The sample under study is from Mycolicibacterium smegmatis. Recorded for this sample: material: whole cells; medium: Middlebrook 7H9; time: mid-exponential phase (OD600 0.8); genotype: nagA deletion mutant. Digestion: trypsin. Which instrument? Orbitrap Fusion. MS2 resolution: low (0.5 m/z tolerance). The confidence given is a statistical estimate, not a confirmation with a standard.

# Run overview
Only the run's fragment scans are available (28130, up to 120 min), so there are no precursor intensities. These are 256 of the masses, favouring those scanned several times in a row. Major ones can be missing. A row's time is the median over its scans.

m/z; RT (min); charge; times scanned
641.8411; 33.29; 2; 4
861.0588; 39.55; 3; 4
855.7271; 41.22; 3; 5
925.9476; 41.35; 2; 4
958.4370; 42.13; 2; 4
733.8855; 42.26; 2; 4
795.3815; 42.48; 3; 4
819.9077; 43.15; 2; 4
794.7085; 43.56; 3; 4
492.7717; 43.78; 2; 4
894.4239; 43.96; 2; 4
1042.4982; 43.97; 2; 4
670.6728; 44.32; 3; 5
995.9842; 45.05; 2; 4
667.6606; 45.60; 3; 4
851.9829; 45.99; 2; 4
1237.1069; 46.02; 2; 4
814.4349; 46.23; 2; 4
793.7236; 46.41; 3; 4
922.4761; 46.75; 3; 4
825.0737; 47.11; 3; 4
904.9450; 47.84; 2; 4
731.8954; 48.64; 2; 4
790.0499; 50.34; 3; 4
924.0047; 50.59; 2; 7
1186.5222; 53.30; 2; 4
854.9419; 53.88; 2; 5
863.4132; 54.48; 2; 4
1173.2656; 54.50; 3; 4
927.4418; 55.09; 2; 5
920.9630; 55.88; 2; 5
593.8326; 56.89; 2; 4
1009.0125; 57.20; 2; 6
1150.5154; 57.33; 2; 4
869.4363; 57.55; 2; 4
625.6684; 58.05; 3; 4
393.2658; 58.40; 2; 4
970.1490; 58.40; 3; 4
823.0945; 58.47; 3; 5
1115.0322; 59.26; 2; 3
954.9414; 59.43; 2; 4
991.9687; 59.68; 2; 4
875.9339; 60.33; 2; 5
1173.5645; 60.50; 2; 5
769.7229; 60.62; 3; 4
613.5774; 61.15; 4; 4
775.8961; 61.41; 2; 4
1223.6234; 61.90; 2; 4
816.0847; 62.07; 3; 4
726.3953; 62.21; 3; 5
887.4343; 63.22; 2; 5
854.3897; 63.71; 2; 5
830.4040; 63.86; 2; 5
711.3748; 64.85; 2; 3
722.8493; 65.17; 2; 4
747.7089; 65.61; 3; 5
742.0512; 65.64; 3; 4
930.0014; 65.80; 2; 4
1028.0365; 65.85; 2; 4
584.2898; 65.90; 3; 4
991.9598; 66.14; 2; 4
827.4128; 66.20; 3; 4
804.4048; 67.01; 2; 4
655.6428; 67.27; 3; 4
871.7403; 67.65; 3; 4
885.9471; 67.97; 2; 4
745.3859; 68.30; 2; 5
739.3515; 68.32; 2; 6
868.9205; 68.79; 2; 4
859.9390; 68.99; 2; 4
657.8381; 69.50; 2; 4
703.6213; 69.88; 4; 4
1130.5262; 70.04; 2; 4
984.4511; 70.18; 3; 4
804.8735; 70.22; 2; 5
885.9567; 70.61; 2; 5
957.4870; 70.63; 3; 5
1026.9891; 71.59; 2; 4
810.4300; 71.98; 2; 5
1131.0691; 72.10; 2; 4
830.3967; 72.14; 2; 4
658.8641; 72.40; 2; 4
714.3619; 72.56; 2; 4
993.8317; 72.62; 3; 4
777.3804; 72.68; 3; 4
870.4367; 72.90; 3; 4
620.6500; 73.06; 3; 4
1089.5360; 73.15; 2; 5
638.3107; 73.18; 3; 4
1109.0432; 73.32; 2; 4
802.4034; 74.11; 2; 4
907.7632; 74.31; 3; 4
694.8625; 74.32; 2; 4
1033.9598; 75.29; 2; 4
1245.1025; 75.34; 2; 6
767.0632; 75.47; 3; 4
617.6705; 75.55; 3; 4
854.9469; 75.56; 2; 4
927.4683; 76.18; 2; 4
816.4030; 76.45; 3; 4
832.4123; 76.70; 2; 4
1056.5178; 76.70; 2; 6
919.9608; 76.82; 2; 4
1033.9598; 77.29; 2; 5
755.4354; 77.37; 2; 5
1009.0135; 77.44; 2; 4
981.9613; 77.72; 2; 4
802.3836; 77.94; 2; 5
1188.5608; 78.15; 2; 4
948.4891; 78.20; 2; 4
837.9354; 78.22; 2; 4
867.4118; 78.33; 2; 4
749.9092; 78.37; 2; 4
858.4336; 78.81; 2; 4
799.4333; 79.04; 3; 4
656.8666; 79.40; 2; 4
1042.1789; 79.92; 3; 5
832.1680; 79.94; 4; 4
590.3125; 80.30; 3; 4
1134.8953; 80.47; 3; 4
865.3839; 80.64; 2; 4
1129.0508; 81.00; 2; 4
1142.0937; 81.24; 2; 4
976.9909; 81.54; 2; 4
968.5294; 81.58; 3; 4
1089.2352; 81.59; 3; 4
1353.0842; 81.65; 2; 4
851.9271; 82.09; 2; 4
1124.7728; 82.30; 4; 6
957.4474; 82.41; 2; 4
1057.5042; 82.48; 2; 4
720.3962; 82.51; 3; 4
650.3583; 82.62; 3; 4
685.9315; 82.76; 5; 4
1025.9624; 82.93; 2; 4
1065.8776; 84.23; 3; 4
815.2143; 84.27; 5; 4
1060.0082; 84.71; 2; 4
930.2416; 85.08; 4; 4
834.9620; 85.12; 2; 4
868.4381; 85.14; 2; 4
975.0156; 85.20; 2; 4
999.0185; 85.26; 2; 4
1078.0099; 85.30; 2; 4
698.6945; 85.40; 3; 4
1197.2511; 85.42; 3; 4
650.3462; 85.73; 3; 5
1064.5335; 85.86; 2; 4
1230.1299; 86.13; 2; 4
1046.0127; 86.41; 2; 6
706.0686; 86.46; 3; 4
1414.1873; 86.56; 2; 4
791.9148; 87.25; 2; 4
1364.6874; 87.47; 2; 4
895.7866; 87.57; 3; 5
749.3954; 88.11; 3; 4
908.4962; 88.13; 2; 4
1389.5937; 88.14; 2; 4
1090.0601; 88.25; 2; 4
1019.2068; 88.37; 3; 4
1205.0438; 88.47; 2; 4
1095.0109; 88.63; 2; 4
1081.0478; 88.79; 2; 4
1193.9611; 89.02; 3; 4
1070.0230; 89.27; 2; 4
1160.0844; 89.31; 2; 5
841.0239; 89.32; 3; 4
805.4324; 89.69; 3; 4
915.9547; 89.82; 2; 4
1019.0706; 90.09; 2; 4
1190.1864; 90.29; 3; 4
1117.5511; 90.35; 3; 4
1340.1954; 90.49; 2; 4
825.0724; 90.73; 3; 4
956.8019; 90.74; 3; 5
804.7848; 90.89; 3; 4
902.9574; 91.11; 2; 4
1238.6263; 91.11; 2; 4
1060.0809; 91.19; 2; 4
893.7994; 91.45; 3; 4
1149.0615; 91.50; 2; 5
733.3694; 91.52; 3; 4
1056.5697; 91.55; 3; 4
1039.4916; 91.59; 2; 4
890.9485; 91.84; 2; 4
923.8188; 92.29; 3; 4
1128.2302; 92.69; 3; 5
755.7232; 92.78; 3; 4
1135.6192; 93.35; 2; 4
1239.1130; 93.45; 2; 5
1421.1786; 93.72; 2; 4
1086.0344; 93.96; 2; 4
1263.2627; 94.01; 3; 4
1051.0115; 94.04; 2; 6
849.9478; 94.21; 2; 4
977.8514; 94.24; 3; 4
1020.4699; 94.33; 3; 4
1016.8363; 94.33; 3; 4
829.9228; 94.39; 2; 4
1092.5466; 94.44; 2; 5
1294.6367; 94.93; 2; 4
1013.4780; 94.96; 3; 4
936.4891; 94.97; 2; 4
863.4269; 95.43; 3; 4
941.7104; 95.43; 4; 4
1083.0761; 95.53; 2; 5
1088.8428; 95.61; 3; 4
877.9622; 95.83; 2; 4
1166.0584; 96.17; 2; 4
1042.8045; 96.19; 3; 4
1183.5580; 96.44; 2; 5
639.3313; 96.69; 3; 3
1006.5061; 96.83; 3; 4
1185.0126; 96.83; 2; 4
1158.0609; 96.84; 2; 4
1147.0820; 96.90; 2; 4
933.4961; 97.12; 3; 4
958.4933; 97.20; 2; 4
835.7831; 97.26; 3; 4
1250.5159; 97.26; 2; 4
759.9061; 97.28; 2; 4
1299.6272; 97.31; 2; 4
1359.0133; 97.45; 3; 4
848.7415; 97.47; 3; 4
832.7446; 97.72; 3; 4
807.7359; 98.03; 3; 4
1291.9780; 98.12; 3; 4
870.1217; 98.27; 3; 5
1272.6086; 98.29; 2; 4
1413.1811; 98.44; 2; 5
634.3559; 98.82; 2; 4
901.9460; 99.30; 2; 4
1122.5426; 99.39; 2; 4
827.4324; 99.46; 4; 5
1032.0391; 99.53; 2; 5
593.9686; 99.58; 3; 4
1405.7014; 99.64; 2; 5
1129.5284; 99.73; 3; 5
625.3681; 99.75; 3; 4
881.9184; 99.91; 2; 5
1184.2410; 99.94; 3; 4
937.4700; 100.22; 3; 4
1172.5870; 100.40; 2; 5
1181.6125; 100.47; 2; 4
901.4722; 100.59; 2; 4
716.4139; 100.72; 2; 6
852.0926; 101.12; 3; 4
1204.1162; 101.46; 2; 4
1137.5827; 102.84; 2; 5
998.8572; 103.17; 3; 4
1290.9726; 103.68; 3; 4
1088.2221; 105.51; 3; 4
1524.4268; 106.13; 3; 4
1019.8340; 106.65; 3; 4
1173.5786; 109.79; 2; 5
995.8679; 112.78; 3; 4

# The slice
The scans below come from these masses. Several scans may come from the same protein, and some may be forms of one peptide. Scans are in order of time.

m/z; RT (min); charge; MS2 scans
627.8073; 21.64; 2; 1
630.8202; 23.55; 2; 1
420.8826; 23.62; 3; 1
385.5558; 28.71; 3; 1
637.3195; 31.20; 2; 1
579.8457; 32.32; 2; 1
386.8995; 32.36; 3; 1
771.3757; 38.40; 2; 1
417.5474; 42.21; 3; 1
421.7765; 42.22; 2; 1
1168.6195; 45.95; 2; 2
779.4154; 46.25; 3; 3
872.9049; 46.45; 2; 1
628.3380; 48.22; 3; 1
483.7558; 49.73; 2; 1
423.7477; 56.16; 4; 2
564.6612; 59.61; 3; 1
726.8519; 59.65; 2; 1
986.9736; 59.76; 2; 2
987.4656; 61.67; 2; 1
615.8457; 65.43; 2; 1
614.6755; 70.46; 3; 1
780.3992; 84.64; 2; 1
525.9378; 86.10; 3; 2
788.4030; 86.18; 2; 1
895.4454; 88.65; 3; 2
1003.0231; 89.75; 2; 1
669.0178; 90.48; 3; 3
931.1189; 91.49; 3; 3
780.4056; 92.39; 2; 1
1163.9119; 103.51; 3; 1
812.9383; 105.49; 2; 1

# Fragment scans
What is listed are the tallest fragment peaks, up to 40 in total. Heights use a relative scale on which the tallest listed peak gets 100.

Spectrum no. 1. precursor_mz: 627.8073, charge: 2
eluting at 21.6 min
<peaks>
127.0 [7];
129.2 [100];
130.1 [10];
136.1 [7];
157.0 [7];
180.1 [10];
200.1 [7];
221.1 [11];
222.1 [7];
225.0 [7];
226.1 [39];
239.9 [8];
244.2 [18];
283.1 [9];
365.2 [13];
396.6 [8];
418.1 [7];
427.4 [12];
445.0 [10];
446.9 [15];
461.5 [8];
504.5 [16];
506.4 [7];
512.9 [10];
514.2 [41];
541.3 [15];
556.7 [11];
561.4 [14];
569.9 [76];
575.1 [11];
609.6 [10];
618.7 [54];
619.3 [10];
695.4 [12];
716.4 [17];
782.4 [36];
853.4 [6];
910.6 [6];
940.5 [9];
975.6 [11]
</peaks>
Hits: {"AATASHSDPLER": 0.99}
Annotated peaks:
514.2  y4
716.4  y6
853.4  y7
427.4  y7++
940.5  y8
506.4  y9++
556.7  y10++
244.2  b3
157.0  y1-H2O
226.1  b3-H2O
618.7  precursor-H2O++

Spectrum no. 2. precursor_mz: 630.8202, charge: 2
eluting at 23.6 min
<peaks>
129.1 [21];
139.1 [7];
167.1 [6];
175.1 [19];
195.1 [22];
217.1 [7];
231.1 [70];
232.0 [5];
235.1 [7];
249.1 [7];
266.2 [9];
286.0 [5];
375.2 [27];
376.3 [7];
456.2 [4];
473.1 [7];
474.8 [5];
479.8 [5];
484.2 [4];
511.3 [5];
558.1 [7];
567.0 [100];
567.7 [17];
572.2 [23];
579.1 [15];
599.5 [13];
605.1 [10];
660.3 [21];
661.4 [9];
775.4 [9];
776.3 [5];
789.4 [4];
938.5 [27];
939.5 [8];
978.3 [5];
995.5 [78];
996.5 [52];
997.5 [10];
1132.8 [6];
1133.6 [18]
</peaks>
Hits: {"KHGYDAVDSIR": 0.99}
Annotated peaks:
175.1  y1
375.2  y3
660.3  y6
775.4  y7
938.5  y8
995.5  y9
567.0  y10++
266.2  b2
572.2  y5-NH3
249.1  b2-NH3
376.3  y3 iso1
661.4  y6 iso1
776.3  y7 iso1
939.5  y8 iso1
996.5  y9 iso1

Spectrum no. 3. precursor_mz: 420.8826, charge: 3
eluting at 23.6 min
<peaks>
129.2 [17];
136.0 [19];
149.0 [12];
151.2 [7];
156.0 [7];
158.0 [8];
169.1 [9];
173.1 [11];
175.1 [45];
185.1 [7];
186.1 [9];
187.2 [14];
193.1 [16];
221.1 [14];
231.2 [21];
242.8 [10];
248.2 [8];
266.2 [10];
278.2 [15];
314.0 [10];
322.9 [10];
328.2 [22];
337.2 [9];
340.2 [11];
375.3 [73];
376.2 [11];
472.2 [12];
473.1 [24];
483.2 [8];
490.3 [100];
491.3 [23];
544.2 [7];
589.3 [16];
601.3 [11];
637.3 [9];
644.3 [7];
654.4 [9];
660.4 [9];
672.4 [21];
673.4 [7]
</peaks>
The same neutral mass as scan 2, at another charge and at about the same time. Shared peaks include scan 2's b2, y1, y3 and y6.
Hits: {"KHGYDAVDSIR": 0.99}
Annotated peaks:
175.1  y1
375.3  y3
490.3  y4
589.3  y5
660.4  y6
266.2  b2
601.3  b5
672.4  b6
544.2  b10++
248.2  b2-H2O
644.3  a6
136.0  immonium Y
376.2  y3 iso1
491.3  y4 iso1
673.4  b6 iso1

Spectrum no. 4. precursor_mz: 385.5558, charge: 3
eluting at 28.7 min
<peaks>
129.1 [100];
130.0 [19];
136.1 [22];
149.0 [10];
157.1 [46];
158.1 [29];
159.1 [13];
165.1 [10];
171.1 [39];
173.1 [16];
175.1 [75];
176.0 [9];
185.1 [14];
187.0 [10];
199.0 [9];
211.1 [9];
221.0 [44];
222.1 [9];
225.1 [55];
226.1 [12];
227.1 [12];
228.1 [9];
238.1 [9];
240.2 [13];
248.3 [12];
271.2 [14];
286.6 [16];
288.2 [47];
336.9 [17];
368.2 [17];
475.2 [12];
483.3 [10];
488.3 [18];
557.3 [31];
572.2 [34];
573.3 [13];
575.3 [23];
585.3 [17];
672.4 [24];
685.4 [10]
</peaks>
Hits: {"GSLKPPSAELR": 0.99}
Annotated peaks:
175.1  y1
288.2  y2
488.3  y4
575.3  y5
672.4  y6
336.9  y6++
483.3  b5
157.1  y1-H2O
271.2  y2-NH3
240.2  b3-H2O
368.2  b4-H2O

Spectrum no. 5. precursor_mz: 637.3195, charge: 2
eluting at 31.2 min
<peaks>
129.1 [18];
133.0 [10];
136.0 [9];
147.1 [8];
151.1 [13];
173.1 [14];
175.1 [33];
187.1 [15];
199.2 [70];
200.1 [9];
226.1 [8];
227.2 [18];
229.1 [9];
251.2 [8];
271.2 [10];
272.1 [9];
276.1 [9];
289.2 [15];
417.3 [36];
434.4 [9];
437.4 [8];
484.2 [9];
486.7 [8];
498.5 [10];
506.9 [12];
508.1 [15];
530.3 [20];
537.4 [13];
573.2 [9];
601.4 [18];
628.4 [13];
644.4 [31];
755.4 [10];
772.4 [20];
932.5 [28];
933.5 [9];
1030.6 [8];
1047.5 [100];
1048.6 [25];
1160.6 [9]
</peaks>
Hits: {"IIDC(+57.02)QNLGANR": 0.99}
Annotated peaks:
175.1  y1
289.2  y2
417.3  y4
530.3  y5
644.4  y6
772.4  y7
932.5  y8
1047.5  y9
1160.6  y10
227.2  b2
271.2  y2-H2O
755.4  y7-NH3
484.2  b4-H2O
199.2  a2
628.4  precursor-H2O++
933.5  y8 iso1
1048.6  y9 iso1

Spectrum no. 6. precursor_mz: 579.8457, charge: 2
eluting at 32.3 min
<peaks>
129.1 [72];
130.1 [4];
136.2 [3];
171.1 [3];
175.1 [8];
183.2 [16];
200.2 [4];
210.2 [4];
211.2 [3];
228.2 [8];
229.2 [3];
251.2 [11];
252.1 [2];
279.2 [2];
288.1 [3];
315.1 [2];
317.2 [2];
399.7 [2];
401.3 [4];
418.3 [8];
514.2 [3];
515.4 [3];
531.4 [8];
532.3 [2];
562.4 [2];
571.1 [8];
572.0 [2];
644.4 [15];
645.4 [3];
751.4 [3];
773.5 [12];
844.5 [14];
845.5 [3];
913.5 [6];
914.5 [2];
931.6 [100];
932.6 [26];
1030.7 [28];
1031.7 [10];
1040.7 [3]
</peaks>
Hits: {"KVSAELLTAAR": 0.99}
Annotated peaks:
175.1  y1
317.2  y3
418.3  y4
531.4  y5
644.4  y6
773.5  y7
844.5  y8
931.6  y9
1030.7  y10
315.1  b3
515.4  b5
401.3  y4-NH3
210.2  b2-H2O
200.2  a2
532.3  y5 iso1
645.4  y6 iso1
845.5  y8 iso1
932.6  y9 iso1
1031.7  y10 iso1

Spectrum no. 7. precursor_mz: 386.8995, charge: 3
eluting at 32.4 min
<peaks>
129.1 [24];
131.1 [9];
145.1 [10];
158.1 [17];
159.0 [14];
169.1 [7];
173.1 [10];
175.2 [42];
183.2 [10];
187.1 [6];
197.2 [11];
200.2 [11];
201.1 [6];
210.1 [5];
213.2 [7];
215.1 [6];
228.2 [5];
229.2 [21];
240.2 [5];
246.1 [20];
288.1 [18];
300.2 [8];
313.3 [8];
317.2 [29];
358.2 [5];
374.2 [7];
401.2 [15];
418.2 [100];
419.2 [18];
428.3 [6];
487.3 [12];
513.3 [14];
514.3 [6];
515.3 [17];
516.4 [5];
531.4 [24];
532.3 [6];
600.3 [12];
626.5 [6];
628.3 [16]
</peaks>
Same neutral mass as scan 6, in a different charge state and at about the same time. Shared peaks include scan 6's b5, y1, y3, y4 and y5.
Hits: {"KVSAELLTAAR": 0.99}
Annotated peaks:
175.2  y1
246.1  y2
317.2  y3
418.2  y4
531.4  y5
228.2  b2
515.3  b5
628.3  b6
300.2  y3-NH3
401.2  y4-NH3
513.3  y5-H2O
200.2  a2
358.2  a4
158.1  y1-NH3 or b3++
419.2  y4 iso1
516.4  b5 iso1
532.3  y5 iso1

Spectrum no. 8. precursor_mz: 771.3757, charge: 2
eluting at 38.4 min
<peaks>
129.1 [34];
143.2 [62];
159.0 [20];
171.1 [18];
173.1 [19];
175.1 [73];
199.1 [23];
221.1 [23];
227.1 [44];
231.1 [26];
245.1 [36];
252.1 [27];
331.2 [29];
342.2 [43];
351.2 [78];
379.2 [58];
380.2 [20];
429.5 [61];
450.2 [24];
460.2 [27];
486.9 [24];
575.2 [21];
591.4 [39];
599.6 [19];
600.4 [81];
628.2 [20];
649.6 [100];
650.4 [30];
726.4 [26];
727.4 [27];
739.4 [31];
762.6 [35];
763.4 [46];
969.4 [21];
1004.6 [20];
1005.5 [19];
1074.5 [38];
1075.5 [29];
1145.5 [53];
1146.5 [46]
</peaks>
Hits: {"EPAVAGDRPELTEAS": 0.90}
Annotated peaks:
1074.5  y10
1145.5  y11
227.1  b2
159.0  y2-H2O
379.2  b4-H2O
450.2  b5-H2O
1004.6  b10-H2O
199.1  a2
649.6  y6 or y13-H2O++
762.6  precursor-H2O++
380.2  b4-H2O iso1
1075.5  y10 iso1
1146.5  y11 iso1

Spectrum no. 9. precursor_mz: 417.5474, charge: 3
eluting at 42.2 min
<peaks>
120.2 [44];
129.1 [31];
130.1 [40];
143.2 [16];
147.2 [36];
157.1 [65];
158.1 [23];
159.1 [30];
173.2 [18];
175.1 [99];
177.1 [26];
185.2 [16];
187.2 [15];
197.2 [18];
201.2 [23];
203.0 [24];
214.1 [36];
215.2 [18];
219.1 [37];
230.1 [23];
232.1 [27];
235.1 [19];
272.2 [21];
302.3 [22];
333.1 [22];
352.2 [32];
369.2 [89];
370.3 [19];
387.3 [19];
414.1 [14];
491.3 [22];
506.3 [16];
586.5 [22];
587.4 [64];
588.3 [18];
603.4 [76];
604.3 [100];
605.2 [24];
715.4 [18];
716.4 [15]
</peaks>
Hits: {"SDGFQLPHPPR": 0.99}
Annotated peaks:
175.1  y1
272.2  y2
369.2  y3
506.3  y4
603.4  y5
302.3  y5++
203.0  b2
157.1  y1-H2O
232.1  a3
185.2  y3++ or b2-H2O
120.2  immonium F
370.3  y3 iso1

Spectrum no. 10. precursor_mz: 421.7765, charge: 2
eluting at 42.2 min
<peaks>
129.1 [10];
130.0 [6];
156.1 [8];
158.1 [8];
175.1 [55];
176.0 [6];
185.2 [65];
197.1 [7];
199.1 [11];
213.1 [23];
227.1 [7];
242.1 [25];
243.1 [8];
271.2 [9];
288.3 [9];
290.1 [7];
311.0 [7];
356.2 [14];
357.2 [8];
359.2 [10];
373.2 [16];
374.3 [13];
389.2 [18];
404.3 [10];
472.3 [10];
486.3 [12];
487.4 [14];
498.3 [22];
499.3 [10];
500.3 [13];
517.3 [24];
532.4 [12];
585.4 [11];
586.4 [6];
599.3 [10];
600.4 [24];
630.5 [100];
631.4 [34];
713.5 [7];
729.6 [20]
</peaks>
Hits: {"LVLQTLR": 0.99}
Annotated peaks:
175.1  y1
288.3  y2
389.2  y3
517.3  y4
630.5  y5
729.6  y6
213.1  b2
158.1  y1-NH3
271.2  y2-NH3
500.3  y4-NH3
185.2  a2
631.4  y5 iso1

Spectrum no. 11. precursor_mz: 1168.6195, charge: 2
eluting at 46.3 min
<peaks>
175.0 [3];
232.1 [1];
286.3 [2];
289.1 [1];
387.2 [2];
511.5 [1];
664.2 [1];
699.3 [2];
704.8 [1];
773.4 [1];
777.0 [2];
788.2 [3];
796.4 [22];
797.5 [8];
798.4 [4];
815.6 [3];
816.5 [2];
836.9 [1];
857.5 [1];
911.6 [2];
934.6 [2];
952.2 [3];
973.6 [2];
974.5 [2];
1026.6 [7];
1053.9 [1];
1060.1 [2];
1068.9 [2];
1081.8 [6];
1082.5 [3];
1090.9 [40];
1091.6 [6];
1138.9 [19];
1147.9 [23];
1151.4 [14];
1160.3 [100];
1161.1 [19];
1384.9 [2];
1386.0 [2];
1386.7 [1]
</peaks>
Hits: {"REPAVAGDRPELTEASVVVAGGR": 0.90}
Annotated peaks:
175.0  y1
815.6  y9
1384.9  y14
1090.9  y22++
286.3  b2
796.4  b8
1386.0  y14 iso1

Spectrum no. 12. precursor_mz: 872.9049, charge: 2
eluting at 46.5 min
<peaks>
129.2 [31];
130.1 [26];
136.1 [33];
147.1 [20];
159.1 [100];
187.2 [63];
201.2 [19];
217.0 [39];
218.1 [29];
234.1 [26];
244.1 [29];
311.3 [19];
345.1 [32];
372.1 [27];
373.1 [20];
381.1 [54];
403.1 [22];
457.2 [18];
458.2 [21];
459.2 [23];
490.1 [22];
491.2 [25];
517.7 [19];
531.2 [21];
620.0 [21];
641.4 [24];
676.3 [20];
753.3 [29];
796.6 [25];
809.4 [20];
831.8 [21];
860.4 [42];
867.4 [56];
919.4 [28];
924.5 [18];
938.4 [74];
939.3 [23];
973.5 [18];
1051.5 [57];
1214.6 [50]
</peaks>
Hits: {"SVTDQYLANNEEYAK": 0.99}
Annotated peaks:
147.1  y1
381.1  y3
753.3  y6
867.4  y7
938.4  y8
1051.5  y9
1214.6  y10
187.2  b2
403.1  b4
531.2  b5
129.2  y1-H2O
201.2  y2-NH3
676.3  b6-H2O
860.4  b8-H2O
159.1  a2
136.1  immonium Y
939.3  y8 iso1

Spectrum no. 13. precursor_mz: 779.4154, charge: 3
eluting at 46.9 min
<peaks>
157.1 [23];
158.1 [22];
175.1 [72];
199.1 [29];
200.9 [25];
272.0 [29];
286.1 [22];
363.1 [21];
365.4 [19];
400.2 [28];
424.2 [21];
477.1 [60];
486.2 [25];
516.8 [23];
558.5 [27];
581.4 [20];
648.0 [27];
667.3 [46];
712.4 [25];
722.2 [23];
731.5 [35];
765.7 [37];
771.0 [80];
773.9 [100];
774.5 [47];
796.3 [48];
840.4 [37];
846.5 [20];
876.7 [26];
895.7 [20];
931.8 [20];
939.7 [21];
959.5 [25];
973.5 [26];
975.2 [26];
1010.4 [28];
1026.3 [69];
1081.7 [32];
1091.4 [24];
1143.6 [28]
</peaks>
The same neutral mass as scan 11, in a different charge state. Shared peaks include scan 11's b2, b8 and y1.
Hits: {"REPAVAGDRPELTEASVVVAGGR": 0.90}
Annotated peaks:
175.1  y1
558.5  y6
771.0  y15++
1026.3  y21++
286.1  b2
796.3  b8
477.1  b9++
840.4  b16++
939.7  b18++
1081.7  b22++
157.1  y1-H2O
773.9  precursor-H2O+++

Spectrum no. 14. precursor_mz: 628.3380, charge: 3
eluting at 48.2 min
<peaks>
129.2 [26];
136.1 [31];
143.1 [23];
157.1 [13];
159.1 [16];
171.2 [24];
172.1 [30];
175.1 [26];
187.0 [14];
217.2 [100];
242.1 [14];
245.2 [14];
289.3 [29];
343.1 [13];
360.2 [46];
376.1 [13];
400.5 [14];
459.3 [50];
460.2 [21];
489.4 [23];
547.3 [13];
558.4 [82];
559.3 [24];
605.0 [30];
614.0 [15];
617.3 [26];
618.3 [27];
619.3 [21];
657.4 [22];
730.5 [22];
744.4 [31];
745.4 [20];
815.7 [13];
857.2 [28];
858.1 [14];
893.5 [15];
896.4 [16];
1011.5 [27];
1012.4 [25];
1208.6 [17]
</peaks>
Relative to scan 13, the neutral mass is about 453.23 Da lighter. The peaks in common include that scan's y1 and y6. Shifted by that mass, divided by the ion's charge: scan 13's b8 to 343.1 (b4 here), b16++ to 614.0 (b12++ here).
Hits: {"VAGDRPELTEASVVVAGGR": 0.99}
Annotated peaks:
175.1  y1
289.3  y3
360.2  y4
459.3  y5
558.4  y6
657.4  y7
744.4  y8
857.2  y17++
171.2  b2
343.1  b4
172.1  b4++
614.0  b12++
157.1  y1-H2O
605.0  b12-H2O++
143.1  a2
460.2  y5 iso1
559.3  y6 iso1

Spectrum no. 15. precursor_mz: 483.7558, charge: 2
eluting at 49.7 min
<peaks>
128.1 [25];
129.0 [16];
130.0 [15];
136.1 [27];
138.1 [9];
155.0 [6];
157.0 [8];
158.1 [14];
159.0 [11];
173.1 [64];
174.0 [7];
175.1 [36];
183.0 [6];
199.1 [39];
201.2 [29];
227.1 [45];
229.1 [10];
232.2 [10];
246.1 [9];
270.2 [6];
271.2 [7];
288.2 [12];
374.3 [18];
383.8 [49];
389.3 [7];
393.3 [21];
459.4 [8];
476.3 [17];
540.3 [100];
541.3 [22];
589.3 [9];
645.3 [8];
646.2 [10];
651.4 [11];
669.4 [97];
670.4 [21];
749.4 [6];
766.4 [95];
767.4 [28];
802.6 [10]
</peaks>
Hits: {"VTPEFFAR": 0.99}
Annotated peaks:
175.1  y1
246.1  y2
393.3  y3
540.3  y4
669.4  y5
766.4  y6
383.8  y6++
201.2  b2
157.0  y1-H2O
158.1  y1-NH3
229.1  y2-NH3
651.4  y5-H2O
749.4  y6-NH3
183.0  b2-H2O
173.1  a2
270.2  a3
541.3  y4 iso1
670.4  y5 iso1
767.4  y6 iso1

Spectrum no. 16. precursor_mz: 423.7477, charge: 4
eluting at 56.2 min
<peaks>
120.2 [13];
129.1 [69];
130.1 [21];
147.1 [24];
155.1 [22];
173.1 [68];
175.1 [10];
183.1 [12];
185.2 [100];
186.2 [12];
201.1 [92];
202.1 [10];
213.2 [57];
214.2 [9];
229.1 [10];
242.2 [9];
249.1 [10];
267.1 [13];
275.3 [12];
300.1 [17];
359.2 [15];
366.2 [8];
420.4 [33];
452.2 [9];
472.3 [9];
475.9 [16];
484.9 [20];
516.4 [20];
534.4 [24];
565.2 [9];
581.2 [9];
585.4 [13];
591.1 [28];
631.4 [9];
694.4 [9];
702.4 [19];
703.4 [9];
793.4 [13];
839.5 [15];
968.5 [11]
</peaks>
Hits: {"AEVLVLVEHADGALKK": 0.99}
Annotated peaks:
147.1  y1
275.3  y2
516.4  y5
631.4  y6
702.4  y7
839.5  y8
420.4  y8++
968.5  y9
484.9  y9++
534.4  y10++
591.1  y11++
201.1  b2
300.1  b3
129.1  y1-H2O
475.9  y9-H2O++
183.1  b2-H2O
173.1  a2
703.4  y7 iso1

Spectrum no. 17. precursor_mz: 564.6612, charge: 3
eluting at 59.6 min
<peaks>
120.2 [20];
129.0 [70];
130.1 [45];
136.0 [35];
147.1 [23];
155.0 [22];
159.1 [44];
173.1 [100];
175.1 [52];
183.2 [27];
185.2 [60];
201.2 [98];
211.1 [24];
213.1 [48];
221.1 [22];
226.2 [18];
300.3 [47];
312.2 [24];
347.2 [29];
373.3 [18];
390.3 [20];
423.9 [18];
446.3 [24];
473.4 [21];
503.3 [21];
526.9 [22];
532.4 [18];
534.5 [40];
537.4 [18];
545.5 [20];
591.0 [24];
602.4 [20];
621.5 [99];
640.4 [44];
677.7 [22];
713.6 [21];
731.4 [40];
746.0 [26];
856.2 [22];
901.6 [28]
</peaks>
The same neutral mass as scan 16, at another charge, but 3 min later. Shared peaks include that scan's b2, b3, y1, y10++ and y11++.
Hits: {"AEVLVLVEHADGALKK": 0.90}
Annotated peaks:
147.1  y1
534.5  y10++
591.0  y11++
640.4  y12++
201.2  b2
300.3  b3
129.0  y1-H2O
183.2  b2-H2O
173.1  a2

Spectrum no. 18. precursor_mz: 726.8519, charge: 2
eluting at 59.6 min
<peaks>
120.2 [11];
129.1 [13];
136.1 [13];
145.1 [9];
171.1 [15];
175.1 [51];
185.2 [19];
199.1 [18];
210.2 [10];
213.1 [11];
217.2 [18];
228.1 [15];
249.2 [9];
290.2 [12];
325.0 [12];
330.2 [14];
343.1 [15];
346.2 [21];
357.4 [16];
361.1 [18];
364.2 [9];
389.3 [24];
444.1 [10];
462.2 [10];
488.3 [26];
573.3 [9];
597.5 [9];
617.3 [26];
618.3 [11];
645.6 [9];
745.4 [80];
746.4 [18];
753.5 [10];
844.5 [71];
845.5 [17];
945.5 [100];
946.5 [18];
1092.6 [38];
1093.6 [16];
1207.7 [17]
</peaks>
Hits: {"GSTDFTVQEVVDR": 0.99}
Annotated peaks:
175.1  y1
290.2  y2
389.3  y3
488.3  y4
617.3  y5
745.4  y6
844.5  y7
945.5  y8
1092.6  y9
1207.7  y10
145.1  b2
361.1  b4
364.2  y6-H2O++
228.1  b3-H2O
343.1  b4-H2O
120.2  immonium F
618.3  y5 iso1
746.4  y6 iso1
845.5  y7 iso1
946.5  y8 iso1
1093.6  y9 iso1

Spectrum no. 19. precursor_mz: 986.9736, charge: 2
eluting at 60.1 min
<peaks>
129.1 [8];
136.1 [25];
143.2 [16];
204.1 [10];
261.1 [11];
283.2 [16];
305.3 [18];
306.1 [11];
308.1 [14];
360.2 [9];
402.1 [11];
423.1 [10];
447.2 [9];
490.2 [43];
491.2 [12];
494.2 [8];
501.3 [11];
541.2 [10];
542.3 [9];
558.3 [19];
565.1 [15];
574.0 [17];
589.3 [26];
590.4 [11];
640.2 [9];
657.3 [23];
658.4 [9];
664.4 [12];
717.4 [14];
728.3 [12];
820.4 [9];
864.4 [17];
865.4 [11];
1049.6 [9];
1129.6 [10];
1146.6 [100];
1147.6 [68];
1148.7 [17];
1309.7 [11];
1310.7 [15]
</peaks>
Hits: {"AAVDSGYYPGQFQVGQTGK": 0.99}
Annotated peaks:
204.1  y2
305.3  y3
490.2  y5
589.3  y6
717.4  y7
864.4  y8
1049.6  y10
1146.6  y11
574.0  y11++
1309.7  y12
143.2  b2
501.3  b6
664.4  b7
129.1  y1-H2O
1129.6  y11-NH3
136.1  immonium Y
491.2  y5 iso1
590.4  y6 iso1
865.4  y8 iso1
1147.6  y11 iso1

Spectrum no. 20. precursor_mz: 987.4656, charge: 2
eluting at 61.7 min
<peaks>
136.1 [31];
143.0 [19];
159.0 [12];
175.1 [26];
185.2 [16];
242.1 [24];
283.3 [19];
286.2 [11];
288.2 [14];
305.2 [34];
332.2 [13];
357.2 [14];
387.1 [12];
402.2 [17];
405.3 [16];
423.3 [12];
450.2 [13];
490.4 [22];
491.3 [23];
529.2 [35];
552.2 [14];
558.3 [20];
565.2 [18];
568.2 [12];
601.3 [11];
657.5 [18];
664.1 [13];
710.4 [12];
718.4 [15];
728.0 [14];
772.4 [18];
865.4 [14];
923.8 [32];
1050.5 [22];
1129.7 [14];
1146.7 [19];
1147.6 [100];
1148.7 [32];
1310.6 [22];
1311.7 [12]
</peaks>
Hits: {"AAVDSGYYPGQFQVGQ(+0.98)TGK": 0.60, "AAVDSGYYPGQFQ(+0.98)VGQTGK": 0.35}
Annotated peaks, assuming the first:
305.2  y3
491.3  y5
718.4  y7
865.4  y8
1050.5  y10
1147.6  y11
1310.6  y12
143.0  b2
242.1  b3
357.2  b4
288.2  y3-NH3
136.1  immonium Y
1148.7  y11 iso1
1311.7  y12 iso1

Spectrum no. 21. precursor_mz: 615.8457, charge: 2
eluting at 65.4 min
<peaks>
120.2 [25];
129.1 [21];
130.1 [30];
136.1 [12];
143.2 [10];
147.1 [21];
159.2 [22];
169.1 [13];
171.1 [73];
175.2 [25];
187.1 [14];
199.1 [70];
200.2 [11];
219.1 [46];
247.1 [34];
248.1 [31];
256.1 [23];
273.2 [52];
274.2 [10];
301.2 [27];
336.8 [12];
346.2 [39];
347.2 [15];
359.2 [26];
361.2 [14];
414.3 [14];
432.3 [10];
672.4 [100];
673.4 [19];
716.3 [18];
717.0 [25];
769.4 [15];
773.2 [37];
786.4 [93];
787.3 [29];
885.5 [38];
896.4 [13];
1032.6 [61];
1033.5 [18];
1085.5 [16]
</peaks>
Hits: {"VVFVNPTDIAR": 0.99}
Annotated peaks:
175.2  y1
359.2  y3
672.4  y6
336.8  y6++
786.4  y7
885.5  y8
1032.6  y9
199.1  b2
346.2  b3
769.4  y7-NH3
171.1  a2
120.2  immonium F
673.4  y6 iso1
787.3  y7 iso1
1033.5  y9 iso1

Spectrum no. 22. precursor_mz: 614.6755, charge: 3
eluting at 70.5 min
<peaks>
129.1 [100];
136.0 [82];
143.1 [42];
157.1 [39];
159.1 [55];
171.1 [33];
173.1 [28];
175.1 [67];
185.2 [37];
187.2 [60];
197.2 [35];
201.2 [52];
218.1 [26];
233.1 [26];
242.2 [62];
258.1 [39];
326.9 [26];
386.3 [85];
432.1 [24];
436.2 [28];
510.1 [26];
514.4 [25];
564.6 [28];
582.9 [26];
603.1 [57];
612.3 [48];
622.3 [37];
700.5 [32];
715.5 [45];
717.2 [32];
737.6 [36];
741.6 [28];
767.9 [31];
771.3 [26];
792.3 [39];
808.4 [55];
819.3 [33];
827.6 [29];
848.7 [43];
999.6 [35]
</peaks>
Hits: {"VAIQLLFESSRPDPAAK": 0.90}
Annotated peaks:
218.1  y2
386.3  y4
603.1  y11++
171.1  b2
848.7  b16++
129.1  y1-H2O
514.4  y14-H2O+++
827.6  y15-H2O++
143.1  a2
771.3  y14-H2O++ or y14-NH3++

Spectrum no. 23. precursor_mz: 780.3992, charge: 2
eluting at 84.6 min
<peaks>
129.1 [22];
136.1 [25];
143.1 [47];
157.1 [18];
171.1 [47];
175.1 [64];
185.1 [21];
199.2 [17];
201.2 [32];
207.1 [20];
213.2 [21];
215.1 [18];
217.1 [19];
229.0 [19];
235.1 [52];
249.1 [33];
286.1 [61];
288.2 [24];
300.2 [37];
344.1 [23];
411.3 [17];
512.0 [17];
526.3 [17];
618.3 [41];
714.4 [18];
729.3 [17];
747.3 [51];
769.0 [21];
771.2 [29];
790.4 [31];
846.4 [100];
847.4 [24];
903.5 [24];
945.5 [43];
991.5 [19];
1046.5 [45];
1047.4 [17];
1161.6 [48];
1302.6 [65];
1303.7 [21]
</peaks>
Hits: {"AVDLDTVVEASGIDR": 0.99}
Annotated peaks:
175.1  y1
618.3  y6
747.3  y7
846.4  y8
945.5  y9
1046.5  y10
1161.6  y11
171.1  b2
286.1  b3
714.4  b7
157.1  y1-H2O
729.3  y7-H2O
143.1  a2
771.2  precursor-H2O++
847.4  y8 iso1
1047.4  y10 iso1

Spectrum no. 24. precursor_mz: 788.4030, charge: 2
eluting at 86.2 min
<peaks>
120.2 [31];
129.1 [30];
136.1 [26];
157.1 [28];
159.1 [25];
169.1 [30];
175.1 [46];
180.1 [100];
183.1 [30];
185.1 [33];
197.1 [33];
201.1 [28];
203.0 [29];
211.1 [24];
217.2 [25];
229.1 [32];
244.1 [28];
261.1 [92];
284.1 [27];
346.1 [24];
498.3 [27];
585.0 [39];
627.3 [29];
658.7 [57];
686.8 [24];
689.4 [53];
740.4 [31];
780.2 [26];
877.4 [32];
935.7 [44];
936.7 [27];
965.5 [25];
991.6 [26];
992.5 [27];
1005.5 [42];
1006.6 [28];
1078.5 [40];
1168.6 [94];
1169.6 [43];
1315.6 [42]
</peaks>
Hits: {"IM(+15.99)FPAFLLEAHRD": 0.90}
Annotated peaks:
498.3  y4
627.3  y5
740.4  y6
1168.6  y10
585.0  y10++
1315.6  y11
658.7  y11++
261.1  b2
1078.5  b9
244.1  b2-NH3
120.2  immonium F
1169.6  y10 iso1

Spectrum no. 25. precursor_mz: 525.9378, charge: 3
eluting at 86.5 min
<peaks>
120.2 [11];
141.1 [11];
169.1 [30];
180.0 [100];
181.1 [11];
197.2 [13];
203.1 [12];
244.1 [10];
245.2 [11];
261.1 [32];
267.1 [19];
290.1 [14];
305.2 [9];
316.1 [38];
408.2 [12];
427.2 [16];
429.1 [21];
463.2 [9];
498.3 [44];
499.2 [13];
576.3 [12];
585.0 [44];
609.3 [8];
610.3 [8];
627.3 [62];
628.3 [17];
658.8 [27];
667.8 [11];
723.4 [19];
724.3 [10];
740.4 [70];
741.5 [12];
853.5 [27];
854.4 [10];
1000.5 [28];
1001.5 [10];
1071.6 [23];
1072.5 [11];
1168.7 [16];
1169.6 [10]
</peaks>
Same neutral mass as scan 24, at another charge and at about the same time. Shared peaks include scan 24's b2, y4, y5, y6, y10, y10++ and y11++.
Hits: {"IM(+15.99)FPAFLLEAHRD": 0.99}
Annotated peaks:
290.1  y2
427.2  y3
498.3  y4
627.3  y5
740.4  y6
853.5  y7
1000.5  y8
1071.6  y9
1168.7  y10
585.0  y10++
658.8  y11++
261.1  b2
408.2  b3
576.3  b5
609.3  y5-H2O
120.2  immonium F
499.2  y4 iso1
628.3  y5 iso1
741.5  y6 iso1
854.4  y7 iso1
1001.5  y8 iso1
1072.5  y9 iso1
1169.6  y10 iso1

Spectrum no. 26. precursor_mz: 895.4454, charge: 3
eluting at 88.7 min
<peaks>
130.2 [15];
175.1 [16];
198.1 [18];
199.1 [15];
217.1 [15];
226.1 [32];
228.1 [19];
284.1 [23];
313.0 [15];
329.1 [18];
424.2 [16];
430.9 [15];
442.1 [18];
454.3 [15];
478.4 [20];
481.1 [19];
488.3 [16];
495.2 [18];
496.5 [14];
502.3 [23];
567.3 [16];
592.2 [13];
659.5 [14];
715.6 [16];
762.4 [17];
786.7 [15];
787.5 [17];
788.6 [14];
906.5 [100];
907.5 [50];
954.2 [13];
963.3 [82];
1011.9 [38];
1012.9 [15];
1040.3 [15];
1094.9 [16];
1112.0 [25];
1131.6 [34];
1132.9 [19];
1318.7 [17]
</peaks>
Hits: {"GDTGFQGPPPWNIGEPQPELAALHR": 0.99}
Annotated peaks:
175.1  y1
567.3  y5
284.1  y5++
906.5  y8
1131.6  y10
659.5  y12++
963.3  y17++
1011.9  y18++
1040.3  y19++
954.2  y17-H2O++
907.5  y8 iso1

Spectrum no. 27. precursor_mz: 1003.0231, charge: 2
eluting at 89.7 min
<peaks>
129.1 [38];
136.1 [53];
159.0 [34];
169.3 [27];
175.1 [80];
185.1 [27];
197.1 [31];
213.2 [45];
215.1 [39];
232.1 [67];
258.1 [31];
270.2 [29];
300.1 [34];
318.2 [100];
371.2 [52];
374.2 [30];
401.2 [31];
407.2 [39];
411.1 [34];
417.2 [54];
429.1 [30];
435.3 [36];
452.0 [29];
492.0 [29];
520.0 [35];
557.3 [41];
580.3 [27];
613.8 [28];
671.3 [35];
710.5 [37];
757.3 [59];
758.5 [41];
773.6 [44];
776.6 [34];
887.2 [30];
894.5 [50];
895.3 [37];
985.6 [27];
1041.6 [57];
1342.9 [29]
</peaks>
Hits: {"FSTVIDSTLFHSLPVEGR": 0.99}
Annotated peaks:
175.1  y1
232.1  y2
557.3  y5
757.3  y7
894.5  y8
1041.6  y9
1342.9  y12
435.3  b4
773.6  b14++
318.2  b3-H2O
417.2  b4-H2O
407.2  a4

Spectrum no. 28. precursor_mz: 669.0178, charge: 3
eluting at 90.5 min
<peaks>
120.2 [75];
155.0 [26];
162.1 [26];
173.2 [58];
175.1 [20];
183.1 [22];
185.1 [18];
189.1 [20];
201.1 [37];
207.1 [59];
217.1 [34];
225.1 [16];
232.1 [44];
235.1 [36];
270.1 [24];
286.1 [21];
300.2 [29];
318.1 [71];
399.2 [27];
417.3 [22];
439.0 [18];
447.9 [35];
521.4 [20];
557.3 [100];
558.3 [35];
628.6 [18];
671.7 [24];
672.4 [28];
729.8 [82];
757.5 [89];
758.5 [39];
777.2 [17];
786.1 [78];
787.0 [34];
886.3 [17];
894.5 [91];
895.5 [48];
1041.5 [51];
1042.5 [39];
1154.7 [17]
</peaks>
The same neutral mass as scan 27, in a different charge state. The peaks in common include that scan's y1, y2, y5, y7, y8 and y9.
Hits: {"FSTVIDSTLFHSLPVEGR": 0.99}
Annotated peaks:
175.1  y1
232.1  y2
557.3  y5
757.5  y7
894.5  y8
447.9  y8++
1041.5  y9
521.4  y9++
1154.7  y10
628.6  y11++
671.7  y12++
729.8  y13++
786.1  y14++
886.3  y16++
235.1  b2
217.1  b2-H2O
318.1  b3-H2O
207.1  a2
120.2  immonium F
558.3  y5 iso1
758.5  y7 iso1
895.5  y8 iso1
1042.5  y9 iso1

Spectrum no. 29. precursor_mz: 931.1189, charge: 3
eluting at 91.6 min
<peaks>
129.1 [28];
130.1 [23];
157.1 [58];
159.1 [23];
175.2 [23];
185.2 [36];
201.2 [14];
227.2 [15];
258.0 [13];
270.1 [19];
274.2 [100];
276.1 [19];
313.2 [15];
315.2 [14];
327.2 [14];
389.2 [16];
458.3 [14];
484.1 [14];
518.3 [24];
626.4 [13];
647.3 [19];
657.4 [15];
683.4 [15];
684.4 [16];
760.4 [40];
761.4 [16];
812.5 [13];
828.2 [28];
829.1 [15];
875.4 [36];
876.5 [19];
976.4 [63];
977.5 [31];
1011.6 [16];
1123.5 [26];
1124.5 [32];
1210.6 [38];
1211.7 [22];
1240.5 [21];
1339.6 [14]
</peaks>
Hits: {"AIQGETGIKPEWAAESFTDLEEDVR": 0.99}
Annotated peaks:
175.2  y1
274.2  y2
389.2  y3
518.3  y4
647.3  y5
760.4  y6
875.4  y7
976.4  y8
1123.5  y9
1210.6  y10
1339.6  y11
1011.6  y17++
1240.5  y22++
185.2  b2
313.2  b3
657.4  b7
1124.5  b11
157.1  a2 or y1-H2O
159.1  immonium W
761.4  y6 iso1
876.5  y7 iso1
977.5  y8 iso1

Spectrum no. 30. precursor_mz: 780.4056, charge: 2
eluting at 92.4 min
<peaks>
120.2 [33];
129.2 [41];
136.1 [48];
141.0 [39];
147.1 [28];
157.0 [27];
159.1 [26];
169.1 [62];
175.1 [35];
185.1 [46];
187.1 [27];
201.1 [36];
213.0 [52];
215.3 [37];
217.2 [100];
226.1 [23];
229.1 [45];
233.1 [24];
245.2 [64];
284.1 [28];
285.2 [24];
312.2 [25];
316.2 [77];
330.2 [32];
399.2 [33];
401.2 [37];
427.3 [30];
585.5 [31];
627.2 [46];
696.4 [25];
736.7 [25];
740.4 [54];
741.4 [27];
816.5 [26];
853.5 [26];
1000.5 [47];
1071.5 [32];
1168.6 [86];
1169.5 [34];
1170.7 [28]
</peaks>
Compared with scan 24, this peptide measures about 15.99 Da lighter. The peaks in common include scan 24's y5, y6 and y10. Shifted by that mass: scan 24's b2 to 245.2.
Hits: {"IMFPAFLLEAHRD": 0.99}
Annotated peaks:
627.2  y5
740.4  y6
853.5  y7
1000.5  y8
1071.5  y9
1168.6  y10
245.2  b2
217.2  a2
427.3  y3 or y7++
120.2  immonium F
741.4  y6 iso1
1169.5  y10 iso1

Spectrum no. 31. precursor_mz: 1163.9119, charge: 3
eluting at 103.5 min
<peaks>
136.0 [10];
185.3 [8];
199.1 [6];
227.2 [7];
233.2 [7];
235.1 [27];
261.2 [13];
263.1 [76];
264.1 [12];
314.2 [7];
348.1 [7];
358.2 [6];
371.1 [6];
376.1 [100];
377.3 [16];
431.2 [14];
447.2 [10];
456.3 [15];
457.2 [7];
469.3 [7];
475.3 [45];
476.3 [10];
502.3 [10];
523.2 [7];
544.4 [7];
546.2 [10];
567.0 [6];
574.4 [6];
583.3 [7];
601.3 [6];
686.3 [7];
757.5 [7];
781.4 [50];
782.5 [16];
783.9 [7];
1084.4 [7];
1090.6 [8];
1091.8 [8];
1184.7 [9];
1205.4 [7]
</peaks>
Hits: {"DFLVVPYSTPEGNAAAYYPETNPLVPLDHTAK": 0.60}
Annotated peaks:
456.3  y4
781.4  y7
1090.6  y10
263.1  b2
376.1  b3
475.3  b4
574.4  b5
358.2  b3-H2O
235.1  a2
447.2  a4
546.2  y10++ or a5
136.0  immonium Y
377.3  b3 iso1
476.3  b4 iso1
782.5  y7 iso1

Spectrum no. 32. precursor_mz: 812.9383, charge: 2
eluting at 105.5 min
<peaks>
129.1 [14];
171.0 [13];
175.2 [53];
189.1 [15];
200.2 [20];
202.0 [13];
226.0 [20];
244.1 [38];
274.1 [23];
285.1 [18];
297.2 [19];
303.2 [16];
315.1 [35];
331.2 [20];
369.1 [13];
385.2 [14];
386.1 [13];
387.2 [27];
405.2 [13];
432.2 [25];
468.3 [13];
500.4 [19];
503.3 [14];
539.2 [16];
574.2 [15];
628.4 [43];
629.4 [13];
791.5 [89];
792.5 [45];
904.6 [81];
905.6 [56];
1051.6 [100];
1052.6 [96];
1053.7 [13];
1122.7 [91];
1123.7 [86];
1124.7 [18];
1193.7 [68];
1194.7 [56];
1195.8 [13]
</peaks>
Hits: {"TSNEAAFLYQLLVR": 0.99}
Annotated peaks:
175.2  y1
274.1  y2
387.2  y3
500.4  y4
628.4  y5
791.5  y6
904.6  y7
1051.6  y8
1122.7  y9
1193.7  y10
189.1  b2
303.2  b3
432.2  b4
503.3  b5
574.2  b6
171.0  b2-H2O
285.1  b3-H2O
629.4  y5 iso1
792.5  y6 iso1
905.6  y7 iso1
1194.7  y10 iso1

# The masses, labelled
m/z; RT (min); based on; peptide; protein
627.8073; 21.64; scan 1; AATASHSDPLER; Transcriptional regulator, TetR family (I7G658)
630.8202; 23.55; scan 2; KHGYDAVDSIR; Oxidoreductase alpha (Molybdopterin) subunit (I7FQI9)
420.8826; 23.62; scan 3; KHGYDAVDSIR; Oxidoreductase alpha (Molybdopterin) subunit (I7FQI9)
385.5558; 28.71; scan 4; GSLKPPSAELR; Oxidoreductase alpha (Molybdopterin) subunit (I7FQI9)
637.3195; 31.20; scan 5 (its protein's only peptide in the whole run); IIDC(+57.02)QNLGANR; ATP-dependent protease La (LON) domain subfamily protein (A0QQQ5) (rests on one peptide)
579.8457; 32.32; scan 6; KVSAELLTAAR; etfA
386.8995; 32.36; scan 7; KVSAELLTAAR; etfA
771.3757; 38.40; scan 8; EPAVAGDRPELTEAS; etfA
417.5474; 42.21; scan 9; SDGFQLPHPPR; Oxidoreductase alpha (Molybdopterin) subunit (I7FQI9)
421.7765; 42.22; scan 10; LVLQTLR; Oxidoreductase alpha (Molybdopterin) subunit (I7FQI9)
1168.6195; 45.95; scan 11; REPAVAGDRPELTEASVVVAGGR; etfA
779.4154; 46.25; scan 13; REPAVAGDRPELTEASVVVAGGR; etfA
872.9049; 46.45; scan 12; SVTDQYLANNEEYAK; Beta-carbonic anhydrase 1 (I7G6I0)
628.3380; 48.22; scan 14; VAGDRPELTEASVVVAGGR; etfA
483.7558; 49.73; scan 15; VTPEFFAR; Oxidoreductase alpha (Molybdopterin) subunit (I7FQI9)
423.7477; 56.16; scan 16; AEVLVLVEHADGALKK; etfA
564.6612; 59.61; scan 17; AEVLVLVEHADGALKK; etfA
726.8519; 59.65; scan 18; GSTDFTVQEVVDR; Transcriptional regulator, TetR family (I7G658)
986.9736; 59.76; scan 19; AAVDSGYYPGQFQVGQTGK; etfA
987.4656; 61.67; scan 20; AAVDSGYYPGQFQVGQ(+0.98)TGK (site uncertain); etfA
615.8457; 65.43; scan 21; VVFVNPTDIAR; Oxidoreductase alpha (Molybdopterin) subunit (I7FQI9)
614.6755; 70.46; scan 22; VAIQLLFESSRPDPAAK; Transcriptional regulator, TetR family (I7G658)
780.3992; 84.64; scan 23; AVDLDTVVEASGIDR; Oxidoreductase alpha (Molybdopterin) subunit (I7FQI9)
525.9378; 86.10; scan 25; IM(+15.99)FPAFLLEAHRD; Methyltransferase type 11 (I7FMH0)
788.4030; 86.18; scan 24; IM(+15.99)FPAFLLEAHRD; Methyltransferase type 11 (I7FMH0)
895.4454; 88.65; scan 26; GDTGFQGPPPWNIGEPQPELAALHR; Methyltransferase type 11 (I7FMH0)
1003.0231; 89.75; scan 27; FSTVIDSTLFHSLPVEGR; Methyltransferase type 11 (I7FMH0)
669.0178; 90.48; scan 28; FSTVIDSTLFHSLPVEGR; Methyltransferase type 11 (I7FMH0)
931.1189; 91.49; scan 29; AIQGETGIKPEWAAESFTDLEEDVR; Beta-carbonic anhydrase 1 (I7G6I0)
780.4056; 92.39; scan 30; IMFPAFLLEAHRD; Methyltransferase type 11 (I7FMH0)
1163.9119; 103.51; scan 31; DFLVVPYSTPEGNAAAYYPETNPLVPLDHTAK (uncertain); Oxidoreductase alpha (Molybdopterin) subunit (I7FQI9), if the peptide is right
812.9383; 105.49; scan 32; TSNEAAFLYQLLVR; Oxidoreductase alpha (Molybdopterin) subunit (I7FQI9)

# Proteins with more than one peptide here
- Scans 1, 18 and 22: 3 peptides of Transcriptional regulator, TetR family (MSMEI_4723, I7G658). These scans cover residues 45-57, 93-104 and 107-123 of its 220 residues.
- Scans 2, 3, 4, 9, 10, 15, 21, 23 and 32: 8 peptides of Oxidoreductase alpha (Molybdopterin) subunit (MSMEI_4549, I7FQI9). These scans cover residues 102-109, 175-188, 346-360, 454-464, 554-564, 617-627, 656-662 and 687-697 of its 774 residues. Scan 31 may belong here too.
- Scans 6, 7, 8, 11, 13, 14, 16, 17, 19 and 20: 6 peptides of Electron transfer flavoprotein alpha-subunit (etfA, I7FZT6). These scans cover residues 2-27, 184-206 and 233-251 of its 318 residues.
- Scans 12 and 29: 2 peptides of Beta-carbonic anhydrase 1 (MSMEI_4858, I7G6I0). These scans cover residues 2-16 and 104-128 of its 163 residues.
- Scans 24, 25, 26, 27, 28 and 30: 3 peptides of Methyltransferase type 11 (MSMEI_6074, I7FMH0). These scans cover residues 29-53, 124-141 and 226-238 of its 238 residues.